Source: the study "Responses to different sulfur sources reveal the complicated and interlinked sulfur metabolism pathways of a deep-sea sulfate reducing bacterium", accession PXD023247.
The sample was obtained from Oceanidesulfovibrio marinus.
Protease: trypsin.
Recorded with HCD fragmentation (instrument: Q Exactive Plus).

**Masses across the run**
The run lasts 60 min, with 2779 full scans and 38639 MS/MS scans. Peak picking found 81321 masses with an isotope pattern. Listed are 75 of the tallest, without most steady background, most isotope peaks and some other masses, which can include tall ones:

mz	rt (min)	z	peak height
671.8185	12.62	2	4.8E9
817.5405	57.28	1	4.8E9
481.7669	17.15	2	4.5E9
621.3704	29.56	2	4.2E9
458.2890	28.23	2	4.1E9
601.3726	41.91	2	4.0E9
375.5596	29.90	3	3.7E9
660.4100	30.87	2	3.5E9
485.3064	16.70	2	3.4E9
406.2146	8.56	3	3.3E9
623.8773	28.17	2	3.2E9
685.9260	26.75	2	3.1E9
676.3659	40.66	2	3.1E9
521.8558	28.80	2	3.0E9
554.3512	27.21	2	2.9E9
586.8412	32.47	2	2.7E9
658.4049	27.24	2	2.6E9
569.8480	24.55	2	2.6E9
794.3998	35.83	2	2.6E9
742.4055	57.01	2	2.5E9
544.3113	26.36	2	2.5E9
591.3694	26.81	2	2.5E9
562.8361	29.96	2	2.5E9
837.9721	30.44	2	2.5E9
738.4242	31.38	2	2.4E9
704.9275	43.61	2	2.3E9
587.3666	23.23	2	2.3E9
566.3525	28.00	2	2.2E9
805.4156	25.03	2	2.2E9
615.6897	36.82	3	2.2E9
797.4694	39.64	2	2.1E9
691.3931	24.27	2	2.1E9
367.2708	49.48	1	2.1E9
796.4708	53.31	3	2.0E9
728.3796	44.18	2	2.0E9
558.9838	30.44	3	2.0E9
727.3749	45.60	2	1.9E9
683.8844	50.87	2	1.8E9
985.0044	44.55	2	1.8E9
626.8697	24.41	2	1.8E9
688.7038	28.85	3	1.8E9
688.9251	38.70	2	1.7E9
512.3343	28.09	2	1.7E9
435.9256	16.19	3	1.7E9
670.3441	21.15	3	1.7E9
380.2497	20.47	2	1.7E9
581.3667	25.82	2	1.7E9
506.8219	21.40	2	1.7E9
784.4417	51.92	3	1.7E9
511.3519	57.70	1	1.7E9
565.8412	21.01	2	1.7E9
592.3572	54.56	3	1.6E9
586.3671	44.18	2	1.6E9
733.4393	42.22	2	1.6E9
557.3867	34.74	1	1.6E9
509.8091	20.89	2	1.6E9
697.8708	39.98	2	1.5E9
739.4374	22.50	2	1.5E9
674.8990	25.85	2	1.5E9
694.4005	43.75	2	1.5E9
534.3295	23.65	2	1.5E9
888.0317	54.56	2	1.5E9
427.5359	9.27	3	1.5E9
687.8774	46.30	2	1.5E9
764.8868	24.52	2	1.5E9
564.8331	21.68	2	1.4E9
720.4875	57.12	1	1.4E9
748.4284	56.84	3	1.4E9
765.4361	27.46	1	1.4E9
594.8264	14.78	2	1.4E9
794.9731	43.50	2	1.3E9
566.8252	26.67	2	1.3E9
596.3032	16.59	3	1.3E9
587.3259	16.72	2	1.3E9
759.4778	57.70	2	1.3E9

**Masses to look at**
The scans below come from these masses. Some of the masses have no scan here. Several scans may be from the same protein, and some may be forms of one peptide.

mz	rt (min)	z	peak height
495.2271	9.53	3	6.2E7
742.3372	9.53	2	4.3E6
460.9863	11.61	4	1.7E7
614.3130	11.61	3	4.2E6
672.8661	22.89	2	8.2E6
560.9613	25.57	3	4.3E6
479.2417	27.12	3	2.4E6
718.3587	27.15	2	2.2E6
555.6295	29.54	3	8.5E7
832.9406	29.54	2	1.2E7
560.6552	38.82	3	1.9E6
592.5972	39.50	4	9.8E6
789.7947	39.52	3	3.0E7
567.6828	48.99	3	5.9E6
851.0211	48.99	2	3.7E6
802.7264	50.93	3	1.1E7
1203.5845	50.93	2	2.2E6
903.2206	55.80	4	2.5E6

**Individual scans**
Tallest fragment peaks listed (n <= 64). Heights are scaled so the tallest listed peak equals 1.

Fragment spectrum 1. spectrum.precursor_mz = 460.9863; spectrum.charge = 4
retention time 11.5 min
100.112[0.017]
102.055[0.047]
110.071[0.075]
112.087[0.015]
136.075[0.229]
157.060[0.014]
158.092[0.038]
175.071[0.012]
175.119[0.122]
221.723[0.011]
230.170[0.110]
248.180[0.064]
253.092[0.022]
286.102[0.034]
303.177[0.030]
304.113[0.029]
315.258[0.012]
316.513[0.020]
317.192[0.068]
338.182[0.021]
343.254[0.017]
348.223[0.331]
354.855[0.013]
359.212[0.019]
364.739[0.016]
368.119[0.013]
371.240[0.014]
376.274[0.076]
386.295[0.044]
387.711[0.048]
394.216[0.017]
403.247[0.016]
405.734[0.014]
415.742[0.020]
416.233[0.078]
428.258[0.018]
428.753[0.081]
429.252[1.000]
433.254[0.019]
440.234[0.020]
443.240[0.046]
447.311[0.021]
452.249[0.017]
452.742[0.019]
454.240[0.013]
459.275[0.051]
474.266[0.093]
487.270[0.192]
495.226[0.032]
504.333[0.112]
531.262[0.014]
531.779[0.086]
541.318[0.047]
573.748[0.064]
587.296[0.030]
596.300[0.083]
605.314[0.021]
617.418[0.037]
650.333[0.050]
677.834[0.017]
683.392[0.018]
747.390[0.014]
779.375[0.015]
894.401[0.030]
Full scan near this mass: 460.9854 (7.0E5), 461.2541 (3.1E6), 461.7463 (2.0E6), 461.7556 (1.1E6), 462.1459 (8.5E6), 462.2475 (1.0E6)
Match: [TMT6plex]-EGAYEDHDYRK[TMT6plex] - almost certain, 99%
Source protein: Class I SAM-dependent methyltransferase (E8L03_19635, A0ABX6NLR6)
Matched peaks: immonium E (102.055), immonium H (110.071), immonium R-NH3 (112.087), immonium Y (136.075), intact tag (230.170), y(5)+++ (316.513), y(3)++ (348.223), y(6)+++ (354.855), b(1) (359.212), int DHD (368.119), y(1) (376.274), y(4)++ (405.734), b(2) (416.233), a(3) (459.275), y(5)++ (474.266), b(3) (487.270), y(6)++ (531.779), b(8)++ (573.748), y(7)-H2O++ (587.296), y(7)++ (596.300), b(4) (650.333), y(8)++ (677.834), b(5) (779.375), b(6) (894.401)

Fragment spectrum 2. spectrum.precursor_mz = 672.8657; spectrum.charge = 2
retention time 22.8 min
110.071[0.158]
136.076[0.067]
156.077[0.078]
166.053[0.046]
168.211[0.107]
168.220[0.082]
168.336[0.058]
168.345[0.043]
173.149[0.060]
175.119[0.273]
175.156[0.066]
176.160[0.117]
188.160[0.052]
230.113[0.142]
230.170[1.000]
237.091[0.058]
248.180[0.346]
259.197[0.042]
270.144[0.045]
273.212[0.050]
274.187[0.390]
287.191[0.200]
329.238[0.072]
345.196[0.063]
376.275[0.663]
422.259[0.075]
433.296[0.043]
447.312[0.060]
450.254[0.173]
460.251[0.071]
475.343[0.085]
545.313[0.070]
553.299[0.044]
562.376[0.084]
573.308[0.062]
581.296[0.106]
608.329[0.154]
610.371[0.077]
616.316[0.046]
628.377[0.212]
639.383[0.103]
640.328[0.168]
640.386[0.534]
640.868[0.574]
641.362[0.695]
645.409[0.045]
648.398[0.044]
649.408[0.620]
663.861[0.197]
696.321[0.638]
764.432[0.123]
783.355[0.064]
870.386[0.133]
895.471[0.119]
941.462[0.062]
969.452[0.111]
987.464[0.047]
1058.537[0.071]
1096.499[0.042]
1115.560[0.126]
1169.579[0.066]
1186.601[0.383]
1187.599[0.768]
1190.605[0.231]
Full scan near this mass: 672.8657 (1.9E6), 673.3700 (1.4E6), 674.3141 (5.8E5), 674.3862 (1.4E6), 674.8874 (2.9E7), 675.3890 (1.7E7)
Match: [TMT6plex]-GYMDSSVK[TMT6plex] - almost certain, 99%
Source protein: Autotransporter secretion outer membrane protein TamA (E8L03_14910, A0ABX6NHN7)
Matched peaks: immonium Y (136.076), intact tag (230.170), a(1) (259.197), b(1) (287.191), y(1) (376.275), a(2) (422.259), b(2) (450.254), y(2) (475.343), a(3) (553.299), y(3) (562.376), b(3) (581.296), y(4) (649.408), parent-H2O++ (663.861), b(4) (696.321), y(5) (764.432), b(5) (783.355), b(6) (870.386), y(6) (895.471), a(7) (941.462), b(7) (969.452), y(7) (1058.537)

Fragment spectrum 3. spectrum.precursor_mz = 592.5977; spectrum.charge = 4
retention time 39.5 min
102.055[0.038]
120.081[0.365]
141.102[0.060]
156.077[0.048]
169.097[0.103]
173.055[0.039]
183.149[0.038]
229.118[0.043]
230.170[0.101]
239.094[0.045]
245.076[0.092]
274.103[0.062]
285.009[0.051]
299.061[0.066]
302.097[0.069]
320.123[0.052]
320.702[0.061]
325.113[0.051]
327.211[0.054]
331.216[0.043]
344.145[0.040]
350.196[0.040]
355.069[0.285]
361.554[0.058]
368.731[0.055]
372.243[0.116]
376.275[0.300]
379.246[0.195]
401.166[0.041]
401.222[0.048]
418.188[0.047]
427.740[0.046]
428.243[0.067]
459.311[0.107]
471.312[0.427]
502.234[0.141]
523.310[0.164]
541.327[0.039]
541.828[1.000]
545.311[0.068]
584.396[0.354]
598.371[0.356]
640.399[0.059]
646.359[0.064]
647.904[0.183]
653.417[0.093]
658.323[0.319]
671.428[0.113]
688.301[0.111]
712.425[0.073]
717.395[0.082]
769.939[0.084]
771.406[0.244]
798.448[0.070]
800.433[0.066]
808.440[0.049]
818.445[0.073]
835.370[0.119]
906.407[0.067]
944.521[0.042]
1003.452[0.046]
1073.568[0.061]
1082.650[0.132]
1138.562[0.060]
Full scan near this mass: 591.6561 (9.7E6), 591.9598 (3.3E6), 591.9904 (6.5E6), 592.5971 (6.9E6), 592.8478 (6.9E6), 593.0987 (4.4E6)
Match: [TMT6plex]-AAVLSTGDEVIPIDQK[TMT6plex]PR - almost certain, 99%
Source protein: Molybdopterin molybdenumtransferase (E8L03_06910, A0ABX6NDJ7)
Matched peaks: immonium E (102.055), int GD (173.055), int EV (229.118), intact tag (230.170), int DE (245.076), int TGD (274.103), int GDE (302.097), int DEV (344.145), y(7)+++ (361.554), b(2) (372.243), y(4)++ (379.246), int GDEV (401.166), y(5)-NH3++ (428.243), b(3) (471.312), y(7)++ (541.828), b(4) (584.396), y(8)++ (598.371), y(9)++ (647.904), b(5)-H2O (653.417), b(5) (671.428), y(10)++ (712.425), y(11)++ (769.939), y(12)++ (798.448), b(8) (944.521), b(9) (1073.568), y(7) (1082.650)

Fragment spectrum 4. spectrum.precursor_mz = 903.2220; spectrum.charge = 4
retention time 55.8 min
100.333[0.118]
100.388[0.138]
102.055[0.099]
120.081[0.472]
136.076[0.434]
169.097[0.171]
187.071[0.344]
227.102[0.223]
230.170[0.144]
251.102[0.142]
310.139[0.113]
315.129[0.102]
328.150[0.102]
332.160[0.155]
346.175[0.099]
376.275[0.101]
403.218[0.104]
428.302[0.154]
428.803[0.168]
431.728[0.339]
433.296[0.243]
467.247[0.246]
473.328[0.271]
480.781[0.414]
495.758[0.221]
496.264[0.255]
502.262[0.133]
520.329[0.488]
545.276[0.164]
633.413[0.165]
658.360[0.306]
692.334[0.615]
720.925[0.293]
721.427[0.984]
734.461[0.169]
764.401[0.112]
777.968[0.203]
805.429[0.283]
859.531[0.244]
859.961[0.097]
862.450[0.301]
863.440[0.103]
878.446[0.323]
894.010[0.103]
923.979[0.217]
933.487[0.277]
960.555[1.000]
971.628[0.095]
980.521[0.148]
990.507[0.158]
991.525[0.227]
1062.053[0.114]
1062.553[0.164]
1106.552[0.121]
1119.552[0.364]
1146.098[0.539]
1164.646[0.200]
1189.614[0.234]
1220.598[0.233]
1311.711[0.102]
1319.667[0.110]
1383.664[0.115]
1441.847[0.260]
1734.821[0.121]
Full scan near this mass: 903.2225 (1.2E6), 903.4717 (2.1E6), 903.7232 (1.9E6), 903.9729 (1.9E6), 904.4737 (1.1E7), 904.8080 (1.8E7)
Match: [TMT6plex]-AEDLFGAGELSPAYIEC[Carbamidomethyl]VAQVSVDK[TMT6plex]PTER - almost certain, 99%
Source protein: Molybdopterin molybdenumtransferase (E8L03_06910, A0ABX6NDJ7)
Matched peaks: immonium E (102.055), immonium F (120.081), immonium Y (136.076), intact tag (230.170), int PTE-H2O (310.139), int GAGE (315.129), int PTE (328.150), int PAY (332.160), y(4) (502.262), b(3) (545.276), b(4) (658.360), y(18)+++ (764.401), b(5) (805.429), b(6) (862.450), y(14)++ (923.979), b(7) (933.487), y(15)++ (980.521), b(8) (990.507), y(16)++ (1062.053), y(16)++ iso1 (1062.553), b(9) (1119.552), y(18)++ (1146.098), y(19)++ (1189.614), b(11) (1319.667)

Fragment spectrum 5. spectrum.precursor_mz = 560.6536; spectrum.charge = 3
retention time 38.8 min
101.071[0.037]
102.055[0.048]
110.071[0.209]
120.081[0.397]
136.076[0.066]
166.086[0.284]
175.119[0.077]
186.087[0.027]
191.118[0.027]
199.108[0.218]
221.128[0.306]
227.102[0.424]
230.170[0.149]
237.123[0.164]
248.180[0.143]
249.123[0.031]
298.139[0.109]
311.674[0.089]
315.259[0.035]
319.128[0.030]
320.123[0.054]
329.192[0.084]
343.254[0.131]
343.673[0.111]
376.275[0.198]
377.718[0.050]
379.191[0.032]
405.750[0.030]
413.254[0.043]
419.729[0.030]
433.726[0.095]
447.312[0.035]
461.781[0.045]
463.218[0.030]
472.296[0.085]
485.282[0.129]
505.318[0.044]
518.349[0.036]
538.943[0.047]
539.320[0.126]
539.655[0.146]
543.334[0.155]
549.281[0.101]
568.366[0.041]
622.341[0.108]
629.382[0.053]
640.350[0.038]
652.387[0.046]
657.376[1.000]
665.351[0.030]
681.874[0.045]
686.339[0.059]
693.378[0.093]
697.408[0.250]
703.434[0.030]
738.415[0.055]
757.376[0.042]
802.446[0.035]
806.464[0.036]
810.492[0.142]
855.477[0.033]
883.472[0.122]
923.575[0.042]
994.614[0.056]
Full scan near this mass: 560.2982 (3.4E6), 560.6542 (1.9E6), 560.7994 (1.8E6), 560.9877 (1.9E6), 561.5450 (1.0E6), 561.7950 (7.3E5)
Match: [TMT6plex]-LPGAEILAHGVAM[Oxidation]R - almost certain, 99%
Source protein: Molybdopterin molybdenumtransferase (E8L03_06910, A0ABX6NDJ7)
Matched peaks: immonium E (102.055), immonium H (110.071), y(1) (175.119), intact tag (230.170), y(6)-CH4SO++ (311.674), a(1) (315.259), y(3)-CH4SO (329.192), b(1) (343.254), y(6)++ (343.673), y(7)++ (379.191), y(5)-CH4SO (485.282), parent-CH4SO+++ (539.320), parent-CH4SO+++ iso1 (539.655), y(5) (549.281), b(4) (568.366), y(6)-CH4SO (622.341), y(6) (686.339), y(7)-CH4SO (693.378), b(5) (697.408), y(7) (757.376), y(8)-CH4SO (806.464), b(6) (810.492), b(7) (923.575), b(8) (994.614)

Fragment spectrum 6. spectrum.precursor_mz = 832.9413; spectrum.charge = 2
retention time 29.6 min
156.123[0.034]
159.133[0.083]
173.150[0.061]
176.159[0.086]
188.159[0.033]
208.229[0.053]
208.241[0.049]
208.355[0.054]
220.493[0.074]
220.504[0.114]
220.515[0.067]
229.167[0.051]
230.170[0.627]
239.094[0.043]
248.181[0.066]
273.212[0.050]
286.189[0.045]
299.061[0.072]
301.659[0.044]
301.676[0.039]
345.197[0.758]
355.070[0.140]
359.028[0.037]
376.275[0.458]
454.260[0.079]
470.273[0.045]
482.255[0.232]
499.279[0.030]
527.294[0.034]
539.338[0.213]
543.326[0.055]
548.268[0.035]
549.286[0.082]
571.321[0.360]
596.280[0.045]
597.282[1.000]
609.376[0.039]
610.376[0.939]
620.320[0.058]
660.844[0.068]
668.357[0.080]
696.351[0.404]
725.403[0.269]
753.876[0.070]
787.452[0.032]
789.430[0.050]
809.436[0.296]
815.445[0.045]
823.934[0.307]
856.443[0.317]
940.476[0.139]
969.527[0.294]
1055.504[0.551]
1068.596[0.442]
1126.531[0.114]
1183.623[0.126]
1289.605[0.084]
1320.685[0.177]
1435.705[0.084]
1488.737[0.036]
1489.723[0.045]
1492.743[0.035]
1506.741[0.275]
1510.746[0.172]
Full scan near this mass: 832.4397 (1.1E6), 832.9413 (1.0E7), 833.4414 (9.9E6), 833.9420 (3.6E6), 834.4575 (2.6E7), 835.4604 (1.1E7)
Match: [TMT6plex]-DHDVLMDAYK[TMT6plex] - almost certain, 99%
Source protein: Class I SAM-dependent methyltransferase (E8L03_19635, A0ABX6NLR6)
Matched peaks: intact tag (230.170), b(1) (345.197), y(1) (376.275), a(2) (454.260), b(2) (482.255), y(2) (539.338), b(3) (597.282), y(3) (610.376), y(9)++ (660.844), a(4) (668.357), b(4) (696.351), y(4) (725.403), b(5) (809.436), parent-H2O++ (823.934), y(5) (856.443), b(6) (940.476), y(6) (969.527), b(7) (1055.504), y(7) (1068.596), b(8) (1126.531), y(8) (1183.623), b(9) (1289.605), y(9) (1320.685)

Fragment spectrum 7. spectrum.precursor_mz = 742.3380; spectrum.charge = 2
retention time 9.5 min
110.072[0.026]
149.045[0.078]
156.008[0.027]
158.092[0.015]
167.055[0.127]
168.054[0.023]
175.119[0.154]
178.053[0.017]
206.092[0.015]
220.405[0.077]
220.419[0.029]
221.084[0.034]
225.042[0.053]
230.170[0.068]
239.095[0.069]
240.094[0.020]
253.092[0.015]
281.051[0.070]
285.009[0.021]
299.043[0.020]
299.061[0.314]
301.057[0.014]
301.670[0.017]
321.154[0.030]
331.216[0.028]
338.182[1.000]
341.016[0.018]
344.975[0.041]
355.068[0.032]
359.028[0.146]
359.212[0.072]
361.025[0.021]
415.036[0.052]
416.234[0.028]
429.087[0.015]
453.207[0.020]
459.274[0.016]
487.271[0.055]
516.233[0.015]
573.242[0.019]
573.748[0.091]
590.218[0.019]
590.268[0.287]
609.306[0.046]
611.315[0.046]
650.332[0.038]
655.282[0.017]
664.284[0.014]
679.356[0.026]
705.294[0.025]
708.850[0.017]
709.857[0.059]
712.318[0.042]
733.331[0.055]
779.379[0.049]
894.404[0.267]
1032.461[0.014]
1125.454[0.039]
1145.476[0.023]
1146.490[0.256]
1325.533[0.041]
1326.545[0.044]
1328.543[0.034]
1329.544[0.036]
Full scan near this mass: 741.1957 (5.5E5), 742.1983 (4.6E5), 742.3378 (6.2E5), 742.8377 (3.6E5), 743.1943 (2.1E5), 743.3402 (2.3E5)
Against scan 1, the neutral mass is about 357.25 Da lighter. The peaks in common include that scan's b(1), b(2), b(3), b(4), b(5), b(6) and b(8)++.
Match: [TMT6plex]-EGAYEDHDYR - almost certain, 99%
Source protein: Class I SAM-dependent methyltransferase (E8L03_19635, A0ABX6NLR6)
Matched peaks: immonium H (110.072), y(1)-NH3 (158.092), y(1) (175.119), intact tag (230.170), int DH (253.092), y(2)-NH3 (321.154), a(1) (331.216), y(2) (338.182), b(1) (359.212), b(2) (416.234), y(3) (453.207), a(3) (459.274), b(3) (487.271), b(7)++ (516.233), y(4)-NH3 (573.242), b(8)++ (573.748), y(4) (590.268), b(4) (650.332), b(9)++ (655.282), y(5) (705.294), parent-H2O++ (733.331), b(5) (779.379), b(6) (894.404), y(9) (1125.454), b(8) (1146.490)

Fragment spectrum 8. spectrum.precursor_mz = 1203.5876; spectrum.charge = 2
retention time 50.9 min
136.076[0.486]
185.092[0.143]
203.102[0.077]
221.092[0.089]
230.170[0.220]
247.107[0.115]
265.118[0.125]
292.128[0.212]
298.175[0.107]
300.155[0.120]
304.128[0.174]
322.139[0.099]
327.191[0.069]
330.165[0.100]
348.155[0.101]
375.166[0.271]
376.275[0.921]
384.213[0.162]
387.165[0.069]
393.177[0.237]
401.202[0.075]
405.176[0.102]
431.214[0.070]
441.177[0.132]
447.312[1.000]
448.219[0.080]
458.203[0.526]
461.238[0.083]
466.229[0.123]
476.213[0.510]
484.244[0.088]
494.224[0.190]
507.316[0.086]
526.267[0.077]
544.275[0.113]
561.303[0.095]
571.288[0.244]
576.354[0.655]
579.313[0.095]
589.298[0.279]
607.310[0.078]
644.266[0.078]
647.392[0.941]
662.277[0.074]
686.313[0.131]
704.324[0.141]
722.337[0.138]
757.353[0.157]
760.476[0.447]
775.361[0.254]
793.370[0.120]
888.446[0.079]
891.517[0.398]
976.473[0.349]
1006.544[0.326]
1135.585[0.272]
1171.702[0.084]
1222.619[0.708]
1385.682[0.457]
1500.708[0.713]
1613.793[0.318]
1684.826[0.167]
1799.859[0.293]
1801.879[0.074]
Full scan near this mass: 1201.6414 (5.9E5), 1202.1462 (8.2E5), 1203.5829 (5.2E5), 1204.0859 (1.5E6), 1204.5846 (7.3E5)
Match: AGYTTIDALDYSEDMLAEAK[TMT6plex] - almost certain, 99%
Source protein: Class I SAM-dependent methyltransferase (E8L03_19635, A0ABX6NLR6)
Matched peaks: immonium Y (136.076), int TT-H2O (185.092), int TT (203.102), int GY (221.092), intact tag (230.170), int YT-H2O (247.107), int YT (265.118), b(3) (292.128), int IDA (300.155), int GYT-H2O (304.128), int GYT (322.139), int TID (330.165), b(4)-H2O (375.166), y(1) (376.275), b(4) (393.177), int TIDA (401.202), int TTID (431.214), y(2) (447.312), a(5) (466.229), b(5)-H2O (476.213), b(5) (494.224), y(3) (576.354), a(6) (579.313), b(6)-H2O (589.298), b(6) (607.310), y(4) (647.392), b(7)-H2O (704.324), b(7) (722.337), y(5) (760.476), b(8)-H2O (775.361), b(8) (793.370), b(9)-H2O (888.446), y(6) (891.517), y(7) (1006.544), y(8) (1135.585), y(9) (1222.619), y(10) (1385.682), y(11) (1500.708), y(12) (1613.793), y(13) (1684.826), y(14) (1799.859)

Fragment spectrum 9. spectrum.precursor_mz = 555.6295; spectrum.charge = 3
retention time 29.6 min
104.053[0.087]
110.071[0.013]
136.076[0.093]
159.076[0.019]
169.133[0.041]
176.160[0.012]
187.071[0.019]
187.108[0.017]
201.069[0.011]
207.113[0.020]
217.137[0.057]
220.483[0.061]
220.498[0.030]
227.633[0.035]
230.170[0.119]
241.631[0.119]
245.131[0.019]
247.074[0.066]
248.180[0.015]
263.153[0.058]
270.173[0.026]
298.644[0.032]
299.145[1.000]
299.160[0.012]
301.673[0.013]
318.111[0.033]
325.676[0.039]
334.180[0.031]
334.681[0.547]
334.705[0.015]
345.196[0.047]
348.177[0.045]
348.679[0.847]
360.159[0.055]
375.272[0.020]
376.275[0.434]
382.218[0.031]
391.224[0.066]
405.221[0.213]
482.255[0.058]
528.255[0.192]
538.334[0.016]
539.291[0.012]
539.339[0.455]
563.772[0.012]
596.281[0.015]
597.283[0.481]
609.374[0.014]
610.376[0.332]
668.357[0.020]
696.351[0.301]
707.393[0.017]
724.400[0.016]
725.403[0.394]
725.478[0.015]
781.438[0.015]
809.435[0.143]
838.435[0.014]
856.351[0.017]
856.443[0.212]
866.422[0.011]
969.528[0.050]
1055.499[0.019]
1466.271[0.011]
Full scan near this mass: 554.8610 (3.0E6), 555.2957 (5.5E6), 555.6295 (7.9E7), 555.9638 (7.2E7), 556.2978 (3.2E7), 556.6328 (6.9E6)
The same neutral mass as scan 6, in a different charge state and at about the same time. The peaks in common include scan 6's b(5), b(7), y(1), y(2), y(3), y(4), y(5) and y(6).
Match: [TMT6plex]-DHDVLMDAYK[TMT6plex] - almost certain, 99%
Source protein: Class I SAM-dependent methyltransferase (E8L03_19635, A0ABX6NLR6)
Matched peaks: immonium M (104.053), immonium H (110.071), immonium Y (136.076), int DA-CO (159.076), int DA (187.071), int LM-CO (217.137), intact tag (230.170), b(2)++ (241.631), int LM (245.131), int MD (247.074), y(2)++ (270.173), b(3)++ (299.145), int MDA (318.111), b(1) (345.196), b(4)++ (348.679), int LMD (360.159), y(1) (376.275), b(5)++ (405.221), b(2) (482.255), b(7)++ (528.255), y(2) (539.339), b(8)++ (563.772), b(3) (597.283), y(3) (610.376), a(4) (668.357), b(4) (696.351), y(4)-H2O (707.393), y(4) (725.403), a(5) (781.438), b(5) (809.435), y(5)-H2O (838.435), y(5) (856.443), y(6) (969.528), b(7) (1055.499)

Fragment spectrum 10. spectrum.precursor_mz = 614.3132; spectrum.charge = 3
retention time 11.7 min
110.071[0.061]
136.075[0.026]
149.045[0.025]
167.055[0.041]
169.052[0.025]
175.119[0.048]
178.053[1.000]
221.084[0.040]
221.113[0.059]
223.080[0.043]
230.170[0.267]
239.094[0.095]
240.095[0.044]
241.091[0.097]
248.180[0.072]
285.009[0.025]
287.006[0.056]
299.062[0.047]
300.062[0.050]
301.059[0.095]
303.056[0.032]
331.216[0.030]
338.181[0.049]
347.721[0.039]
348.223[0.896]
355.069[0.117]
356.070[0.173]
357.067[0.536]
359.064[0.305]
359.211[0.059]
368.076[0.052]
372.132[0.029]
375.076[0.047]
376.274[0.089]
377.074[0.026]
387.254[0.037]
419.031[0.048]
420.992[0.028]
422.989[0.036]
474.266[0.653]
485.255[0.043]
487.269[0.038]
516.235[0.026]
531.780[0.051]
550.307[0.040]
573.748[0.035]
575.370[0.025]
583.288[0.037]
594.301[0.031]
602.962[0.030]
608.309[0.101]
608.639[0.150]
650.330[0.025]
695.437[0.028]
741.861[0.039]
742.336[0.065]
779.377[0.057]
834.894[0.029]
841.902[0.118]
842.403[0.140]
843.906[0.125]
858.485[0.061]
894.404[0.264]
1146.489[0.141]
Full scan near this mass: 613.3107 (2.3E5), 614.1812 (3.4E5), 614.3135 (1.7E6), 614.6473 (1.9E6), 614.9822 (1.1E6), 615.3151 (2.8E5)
The same neutral mass as scan 1, at another charge and at about the same time. The peaks in common include scan 1's b(4), b(5), b(6), b(8)++, y(1), y(3)++, y(5)++ and y(6)++.
Match: [TMT6plex]-EGAYEDHDYRK[TMT6plex] - almost certain, 99%
Source protein: Class I SAM-dependent methyltransferase (E8L03_19635, A0ABX6NLR6)
Matched peaks: immonium H (110.071), immonium Y (136.075), intact tag (230.170), a(1) (331.216), y(3)++ (348.223), b(1) (359.211), y(1) (376.274), y(5)++ (474.266), b(3) (487.269), b(7)++ (516.235), y(6)++ (531.780), b(8)++ (573.748), parent-H2O+++ (608.309), parent-NH3+++ (608.639), b(4) (650.330), y(3) (695.437), y(10)++ (741.861), b(5) (779.377), b(6) (894.404), b(8) (1146.489)

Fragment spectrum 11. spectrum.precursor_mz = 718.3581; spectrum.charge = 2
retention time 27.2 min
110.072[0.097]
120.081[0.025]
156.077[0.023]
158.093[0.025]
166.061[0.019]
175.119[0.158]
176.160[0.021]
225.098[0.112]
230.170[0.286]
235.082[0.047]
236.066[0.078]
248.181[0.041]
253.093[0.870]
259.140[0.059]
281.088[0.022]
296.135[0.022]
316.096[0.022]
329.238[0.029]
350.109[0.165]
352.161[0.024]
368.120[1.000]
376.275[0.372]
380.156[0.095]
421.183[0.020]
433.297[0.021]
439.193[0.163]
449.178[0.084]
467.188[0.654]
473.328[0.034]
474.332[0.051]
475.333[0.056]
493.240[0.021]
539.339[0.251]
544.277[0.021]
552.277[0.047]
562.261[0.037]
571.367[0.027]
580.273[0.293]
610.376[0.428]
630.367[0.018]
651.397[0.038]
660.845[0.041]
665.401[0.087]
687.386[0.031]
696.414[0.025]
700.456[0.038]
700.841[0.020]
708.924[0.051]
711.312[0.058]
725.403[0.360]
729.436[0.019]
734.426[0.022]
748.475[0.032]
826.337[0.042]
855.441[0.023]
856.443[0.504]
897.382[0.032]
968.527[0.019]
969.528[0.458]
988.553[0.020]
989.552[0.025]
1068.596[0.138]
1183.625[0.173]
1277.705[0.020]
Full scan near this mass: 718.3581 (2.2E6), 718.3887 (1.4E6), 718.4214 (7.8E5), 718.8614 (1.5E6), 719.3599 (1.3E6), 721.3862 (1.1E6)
Against scan 9, the neutral mass is about 229.17 Da lighter. Shared peaks include scan 9's y(1), y(2), y(3), y(4), y(5) and y(6). Shifted by that mass: that scan's b(2) to 253.093, b(3) to 368.120, b(4) to 467.188, b(5) to 580.273, b(7) to 826.337.
Match: DHDVLMDAYK[TMT6plex] - almost certain, 99%
Source protein: Class I SAM-dependent methyltransferase (E8L03_19635, A0ABX6NLR6)
Matched peaks: immonium H (110.072), a(2) (225.098), intact tag (230.170), b(2)-H2O (235.082), b(2) (253.093), b(3)-H2O (350.109), int HDV (352.161), b(3) (368.120), y(1) (376.275), a(4) (439.193), b(4)-H2O (449.178), b(4) (467.188), y(2) (539.339), a(5) (552.277), b(5)-H2O (562.261), b(5) (580.273), y(3) (610.376), y(9)++ (660.845), b(6) (711.312), y(4) (725.403), b(7) (826.337), y(5) (856.443), b(8) (897.382), y(6) (969.528), y(7) (1068.596), y(8) (1183.625)

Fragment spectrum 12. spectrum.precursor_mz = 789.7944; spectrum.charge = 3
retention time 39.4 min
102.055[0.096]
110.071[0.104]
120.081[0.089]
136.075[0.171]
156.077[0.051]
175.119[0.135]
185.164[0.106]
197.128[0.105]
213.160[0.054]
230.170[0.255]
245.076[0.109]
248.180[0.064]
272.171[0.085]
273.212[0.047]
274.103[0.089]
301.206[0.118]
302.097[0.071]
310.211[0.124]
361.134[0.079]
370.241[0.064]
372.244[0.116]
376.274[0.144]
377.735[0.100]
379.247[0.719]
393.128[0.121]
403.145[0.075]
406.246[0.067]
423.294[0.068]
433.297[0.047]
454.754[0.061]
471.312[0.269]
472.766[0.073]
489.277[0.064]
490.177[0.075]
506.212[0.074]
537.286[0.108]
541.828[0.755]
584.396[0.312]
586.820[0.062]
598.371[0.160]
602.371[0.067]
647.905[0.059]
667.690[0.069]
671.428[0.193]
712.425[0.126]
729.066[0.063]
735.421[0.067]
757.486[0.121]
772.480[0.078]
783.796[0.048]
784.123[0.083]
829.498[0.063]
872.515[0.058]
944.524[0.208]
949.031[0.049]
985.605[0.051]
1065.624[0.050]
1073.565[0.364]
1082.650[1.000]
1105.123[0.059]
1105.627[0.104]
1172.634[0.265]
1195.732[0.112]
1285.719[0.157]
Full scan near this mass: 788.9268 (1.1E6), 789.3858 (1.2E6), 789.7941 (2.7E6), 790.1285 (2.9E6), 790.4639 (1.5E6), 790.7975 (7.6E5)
The same neutral mass as scan 3, in a different charge state and at about the same time. Shared peaks include scan 3's b(8), b(9), y(4)++, y(7), y(7)++, y(8)++, y(9)++ and y(10)++.
Match: [TMT6plex]-AAVLSTGDEVIPIDQK[TMT6plex]PR - almost certain, 99%
Source protein: Molybdopterin molybdenumtransferase (E8L03_06910, A0ABX6NDJ7)
Matched peaks: immonium E (102.055), y(1) (175.119), int VL-CO (185.164), int VL (213.160), intact tag (230.170), int DE (245.076), y(2) (272.171), a(1) (273.212), int TGD (274.103), b(1) (301.206), int GDE (302.097), int VIP (310.211), int STGD (361.134), b(2) (372.244), y(4)++ (379.247), int TGDE (403.145), int VIPI (423.294), b(3) (471.312), y(7)++ (541.828), b(4) (584.396), y(8)++ (598.371), y(9)++ (647.905), b(5) (671.428), y(10)++ (712.425), y(4) (757.486), b(6) (772.480), parent-NH3+++ (784.123), b(7) (829.498), y(5) (872.515), b(8) (944.524), y(15)++ (949.031), y(6) (985.605), y(7)-NH3 (1065.624), b(9) (1073.565), y(7) (1082.650), b(10) (1172.634), y(8) (1195.732), b(11) (1285.719)

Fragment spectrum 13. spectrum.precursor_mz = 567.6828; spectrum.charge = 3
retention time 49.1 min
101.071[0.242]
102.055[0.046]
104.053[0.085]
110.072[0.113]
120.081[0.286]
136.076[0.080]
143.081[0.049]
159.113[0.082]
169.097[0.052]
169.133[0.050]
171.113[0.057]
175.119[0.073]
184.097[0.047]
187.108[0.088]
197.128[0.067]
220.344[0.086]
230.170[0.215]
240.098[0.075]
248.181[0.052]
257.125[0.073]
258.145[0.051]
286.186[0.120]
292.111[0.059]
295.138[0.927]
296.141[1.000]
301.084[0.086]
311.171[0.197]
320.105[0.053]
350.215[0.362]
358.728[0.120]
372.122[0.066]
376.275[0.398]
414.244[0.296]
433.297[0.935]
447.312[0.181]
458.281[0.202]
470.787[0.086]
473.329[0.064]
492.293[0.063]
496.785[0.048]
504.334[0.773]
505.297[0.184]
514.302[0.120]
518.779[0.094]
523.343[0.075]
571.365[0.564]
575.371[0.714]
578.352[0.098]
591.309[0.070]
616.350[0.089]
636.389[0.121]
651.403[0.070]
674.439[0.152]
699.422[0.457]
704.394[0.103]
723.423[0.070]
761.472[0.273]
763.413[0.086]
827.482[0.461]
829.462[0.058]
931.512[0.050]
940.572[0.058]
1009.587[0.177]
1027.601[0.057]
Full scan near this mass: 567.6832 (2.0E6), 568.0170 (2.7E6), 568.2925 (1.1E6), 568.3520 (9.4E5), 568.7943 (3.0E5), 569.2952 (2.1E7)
Match: [TMT6plex]-DLLQQISVAAGK[TMT6plex] - almost certain, 99%
Source protein: Autotransporter secretion outer membrane protein TamA (E8L03_14910, A0ABX6NHN7)
Matched peaks: immonium Q (101.071), int AA (143.081), int SV-CO (159.113), int SV-H2O (169.097), int VA (171.113), int SV (187.108), intact tag (230.170), int QQ (257.125), int SVA (258.145), y(1) (376.275), y(2) (433.297), b(2) (458.281), y(3) (504.334), b(3) (571.365), y(4) (575.371), y(5) (674.439), b(4) (699.422), y(6) (761.472), b(5) (827.482), b(6) (940.572), b(7)-H2O (1009.587), b(7) (1027.601)

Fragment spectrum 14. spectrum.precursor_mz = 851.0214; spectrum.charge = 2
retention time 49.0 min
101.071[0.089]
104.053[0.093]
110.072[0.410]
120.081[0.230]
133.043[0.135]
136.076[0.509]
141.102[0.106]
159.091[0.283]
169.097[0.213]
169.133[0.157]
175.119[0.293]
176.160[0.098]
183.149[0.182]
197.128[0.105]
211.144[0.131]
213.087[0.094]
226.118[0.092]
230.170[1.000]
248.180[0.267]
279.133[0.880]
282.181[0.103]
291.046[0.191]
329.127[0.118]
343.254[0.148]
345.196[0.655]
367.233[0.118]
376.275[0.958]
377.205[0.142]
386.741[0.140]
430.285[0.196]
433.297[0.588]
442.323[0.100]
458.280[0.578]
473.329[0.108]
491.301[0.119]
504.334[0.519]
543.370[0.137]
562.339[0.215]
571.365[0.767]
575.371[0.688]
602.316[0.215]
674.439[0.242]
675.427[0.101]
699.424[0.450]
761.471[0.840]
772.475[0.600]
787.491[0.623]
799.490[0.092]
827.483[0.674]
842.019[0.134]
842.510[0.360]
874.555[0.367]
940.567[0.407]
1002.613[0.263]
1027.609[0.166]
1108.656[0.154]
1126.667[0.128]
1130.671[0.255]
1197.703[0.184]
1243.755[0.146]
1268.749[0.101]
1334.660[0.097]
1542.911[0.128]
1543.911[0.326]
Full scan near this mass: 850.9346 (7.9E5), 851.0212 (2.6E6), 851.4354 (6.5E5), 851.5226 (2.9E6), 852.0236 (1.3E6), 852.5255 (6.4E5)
The same neutral mass as scan 13, at another charge and at about the same time. Shared peaks include scan 13's b(5), b(6), y(1), y(2), y(3), y(4), y(5) and y(6).
Match: [TMT6plex]-DLLQQISVAAGK[TMT6plex] - almost certain, 99%
Source protein: Autotransporter secretion outer membrane protein TamA (E8L03_14910, A0ABX6NHN7)
Matched peaks: immonium Q (101.071), intact tag (230.170), b(1) (345.196), y(1) (376.275), a(2) (430.285), y(2) (433.297), b(2) (458.280), y(3) (504.334), a(3) (543.370), b(3) (571.365), y(4) (575.371), y(5) (674.439), b(4) (699.424), y(6) (761.471), a(5) (799.490), b(5) (827.483), parent-H2O++ (842.019), parent-NH3++ (842.510), y(7) (874.555), b(6) (940.567), y(8) (1002.613), b(8)-H2O (1108.656), b(8) (1126.667), y(9) (1130.671), b(9) (1197.703), y(10) (1243.755), b(10) (1268.749)

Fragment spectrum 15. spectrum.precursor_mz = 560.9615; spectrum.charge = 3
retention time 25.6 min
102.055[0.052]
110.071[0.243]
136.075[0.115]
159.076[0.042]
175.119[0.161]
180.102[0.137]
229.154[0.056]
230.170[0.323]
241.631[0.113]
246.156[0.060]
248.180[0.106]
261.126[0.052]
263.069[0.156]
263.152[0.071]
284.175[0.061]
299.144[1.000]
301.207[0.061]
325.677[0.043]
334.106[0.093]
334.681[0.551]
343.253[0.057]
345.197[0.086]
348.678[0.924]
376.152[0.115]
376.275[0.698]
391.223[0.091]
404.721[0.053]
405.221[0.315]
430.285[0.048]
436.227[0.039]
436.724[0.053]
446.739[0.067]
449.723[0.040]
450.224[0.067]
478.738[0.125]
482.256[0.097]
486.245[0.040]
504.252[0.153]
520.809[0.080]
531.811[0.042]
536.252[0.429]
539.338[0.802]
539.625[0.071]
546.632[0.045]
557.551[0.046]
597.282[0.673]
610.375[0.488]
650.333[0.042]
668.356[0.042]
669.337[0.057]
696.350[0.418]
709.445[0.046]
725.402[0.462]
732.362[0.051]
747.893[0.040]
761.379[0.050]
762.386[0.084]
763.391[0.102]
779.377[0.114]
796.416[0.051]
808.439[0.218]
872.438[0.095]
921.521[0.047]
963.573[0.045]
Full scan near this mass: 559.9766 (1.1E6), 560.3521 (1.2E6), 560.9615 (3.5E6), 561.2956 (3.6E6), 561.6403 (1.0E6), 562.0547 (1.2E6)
Against scan 6, this peptide measures about 15.99 Da heavier. The peaks in common include that scan's b(1), b(2), b(3), b(4), y(1), y(2), y(3) and y(4). Shifted by that mass: scan 6's y(5) to 872.438.
Match: [TMT6plex]-DHDVLM[Oxidation]DAYK[TMT6plex] - almost certain, 99%
Source protein: Class I SAM-dependent methyltransferase (E8L03_19635, A0ABX6NLR6)
Matched peaks: immonium H (110.071), immonium Y (136.075), intact tag (230.170), b(2)++ (241.631), int LM[Oxidation] (261.126), int M[Oxidation]D (263.069), b(3)++ (299.144), int M[Oxidation]DA (334.106), b(1) (345.197), b(4)++ (348.678), int LM[Oxidation]D (376.152), y(1) (376.275), y(5)-CH4SO++ (404.721), b(5)++ (405.221), y(5)++ (436.724), b(6)++ (478.738), b(2) (482.256), b(7)++ (536.252), y(2) (539.338), parent-CH4SO+++ (539.625), b(3) (597.282), y(3) (610.375), a(4) (668.356), b(4) (696.350), y(4) (725.402), y(5)-CH4SO (808.439), y(5) (872.438), y(6)-CH4SO (921.521)

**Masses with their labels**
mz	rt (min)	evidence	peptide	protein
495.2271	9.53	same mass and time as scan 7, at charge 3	[TMT6plex]-EGAYEDHDYR	Class I SAM-dependent methyltransferase (A0ABX6NLR6)
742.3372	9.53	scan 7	[TMT6plex]-EGAYEDHDYR	Class I SAM-dependent methyltransferase (A0ABX6NLR6)
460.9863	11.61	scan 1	[TMT6plex]-EGAYEDHDYRK[TMT6plex]	Class I SAM-dependent methyltransferase (A0ABX6NLR6)
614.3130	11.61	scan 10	[TMT6plex]-EGAYEDHDYRK[TMT6plex]	Class I SAM-dependent methyltransferase (A0ABX6NLR6)
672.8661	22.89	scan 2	[TMT6plex]-GYMDSSVK[TMT6plex]	Autotransporter secretion outer membrane protein TamA (A0ABX6NHN7)
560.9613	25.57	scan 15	[TMT6plex]-DHDVLM[Oxidation]DAYK[TMT6plex]	Class I SAM-dependent methyltransferase (A0ABX6NLR6)
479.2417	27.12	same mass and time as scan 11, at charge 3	DHDVLMDAYK[TMT6plex]	Class I SAM-dependent methyltransferase (A0ABX6NLR6)
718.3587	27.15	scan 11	DHDVLMDAYK[TMT6plex]	Class I SAM-dependent methyltransferase (A0ABX6NLR6)
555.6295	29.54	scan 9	[TMT6plex]-DHDVLMDAYK[TMT6plex]	Class I SAM-dependent methyltransferase (A0ABX6NLR6)
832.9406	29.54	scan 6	[TMT6plex]-DHDVLMDAYK[TMT6plex]	Class I SAM-dependent methyltransferase (A0ABX6NLR6)
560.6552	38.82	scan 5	[TMT6plex]-LPGAEILAHGVAM[Oxidation]R	Molybdopterin molybdenumtransferase (A0ABX6NDJ7)
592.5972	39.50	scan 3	[TMT6plex]-AAVLSTGDEVIPIDQK[TMT6plex]PR	Molybdopterin molybdenumtransferase (A0ABX6NDJ7)
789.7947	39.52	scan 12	[TMT6plex]-AAVLSTGDEVIPIDQK[TMT6plex]PR	Molybdopterin molybdenumtransferase (A0ABX6NDJ7)
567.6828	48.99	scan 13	[TMT6plex]-DLLQQISVAAGK[TMT6plex]	Autotransporter secretion outer membrane protein TamA (A0ABX6NHN7)
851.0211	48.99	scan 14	[TMT6plex]-DLLQQISVAAGK[TMT6plex]	Autotransporter secretion outer membrane protein TamA (A0ABX6NHN7)
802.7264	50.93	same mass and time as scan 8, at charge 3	AGYTTIDALDYSEDMLAEAK[TMT6plex]	Class I SAM-dependent methyltransferase (A0ABX6NLR6)
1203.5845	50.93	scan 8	AGYTTIDALDYSEDMLAEAK[TMT6plex]	Class I SAM-dependent methyltransferase (A0ABX6NLR6)
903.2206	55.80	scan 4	[TMT6plex]-AEDLFGAGELSPAYIEC[Carbamidomethyl]VAQVSVDK[TMT6plex]PTER	Molybdopterin molybdenumtransferase (A0ABX6NDJ7)

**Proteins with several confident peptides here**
- Scans 1, 6, 7, 8, 9, 10, 11 and 15: 4 peptides of Class I SAM-dependent methyltransferase (E8L03_19635, A0ABX6NLR6). These scans cover residues 14-23, 76-95 and 157-167 of its 205 residues.
- Scans 2, 13 and 14: 2 peptides of Autotransporter secretion outer membrane protein TamA (E8L03_14910, A0ABX6NHN7). These scans cover residues 62-73 and 103-110 of its 616 residues.
- Scans 3, 4, 5 and 12: 3 peptides of Molybdopterin molybdenumtransferase (E8L03_06910, A0ABX6NDJ7). These scans cover residues 63-91, 192-209 and 280-293 of its 436 residues.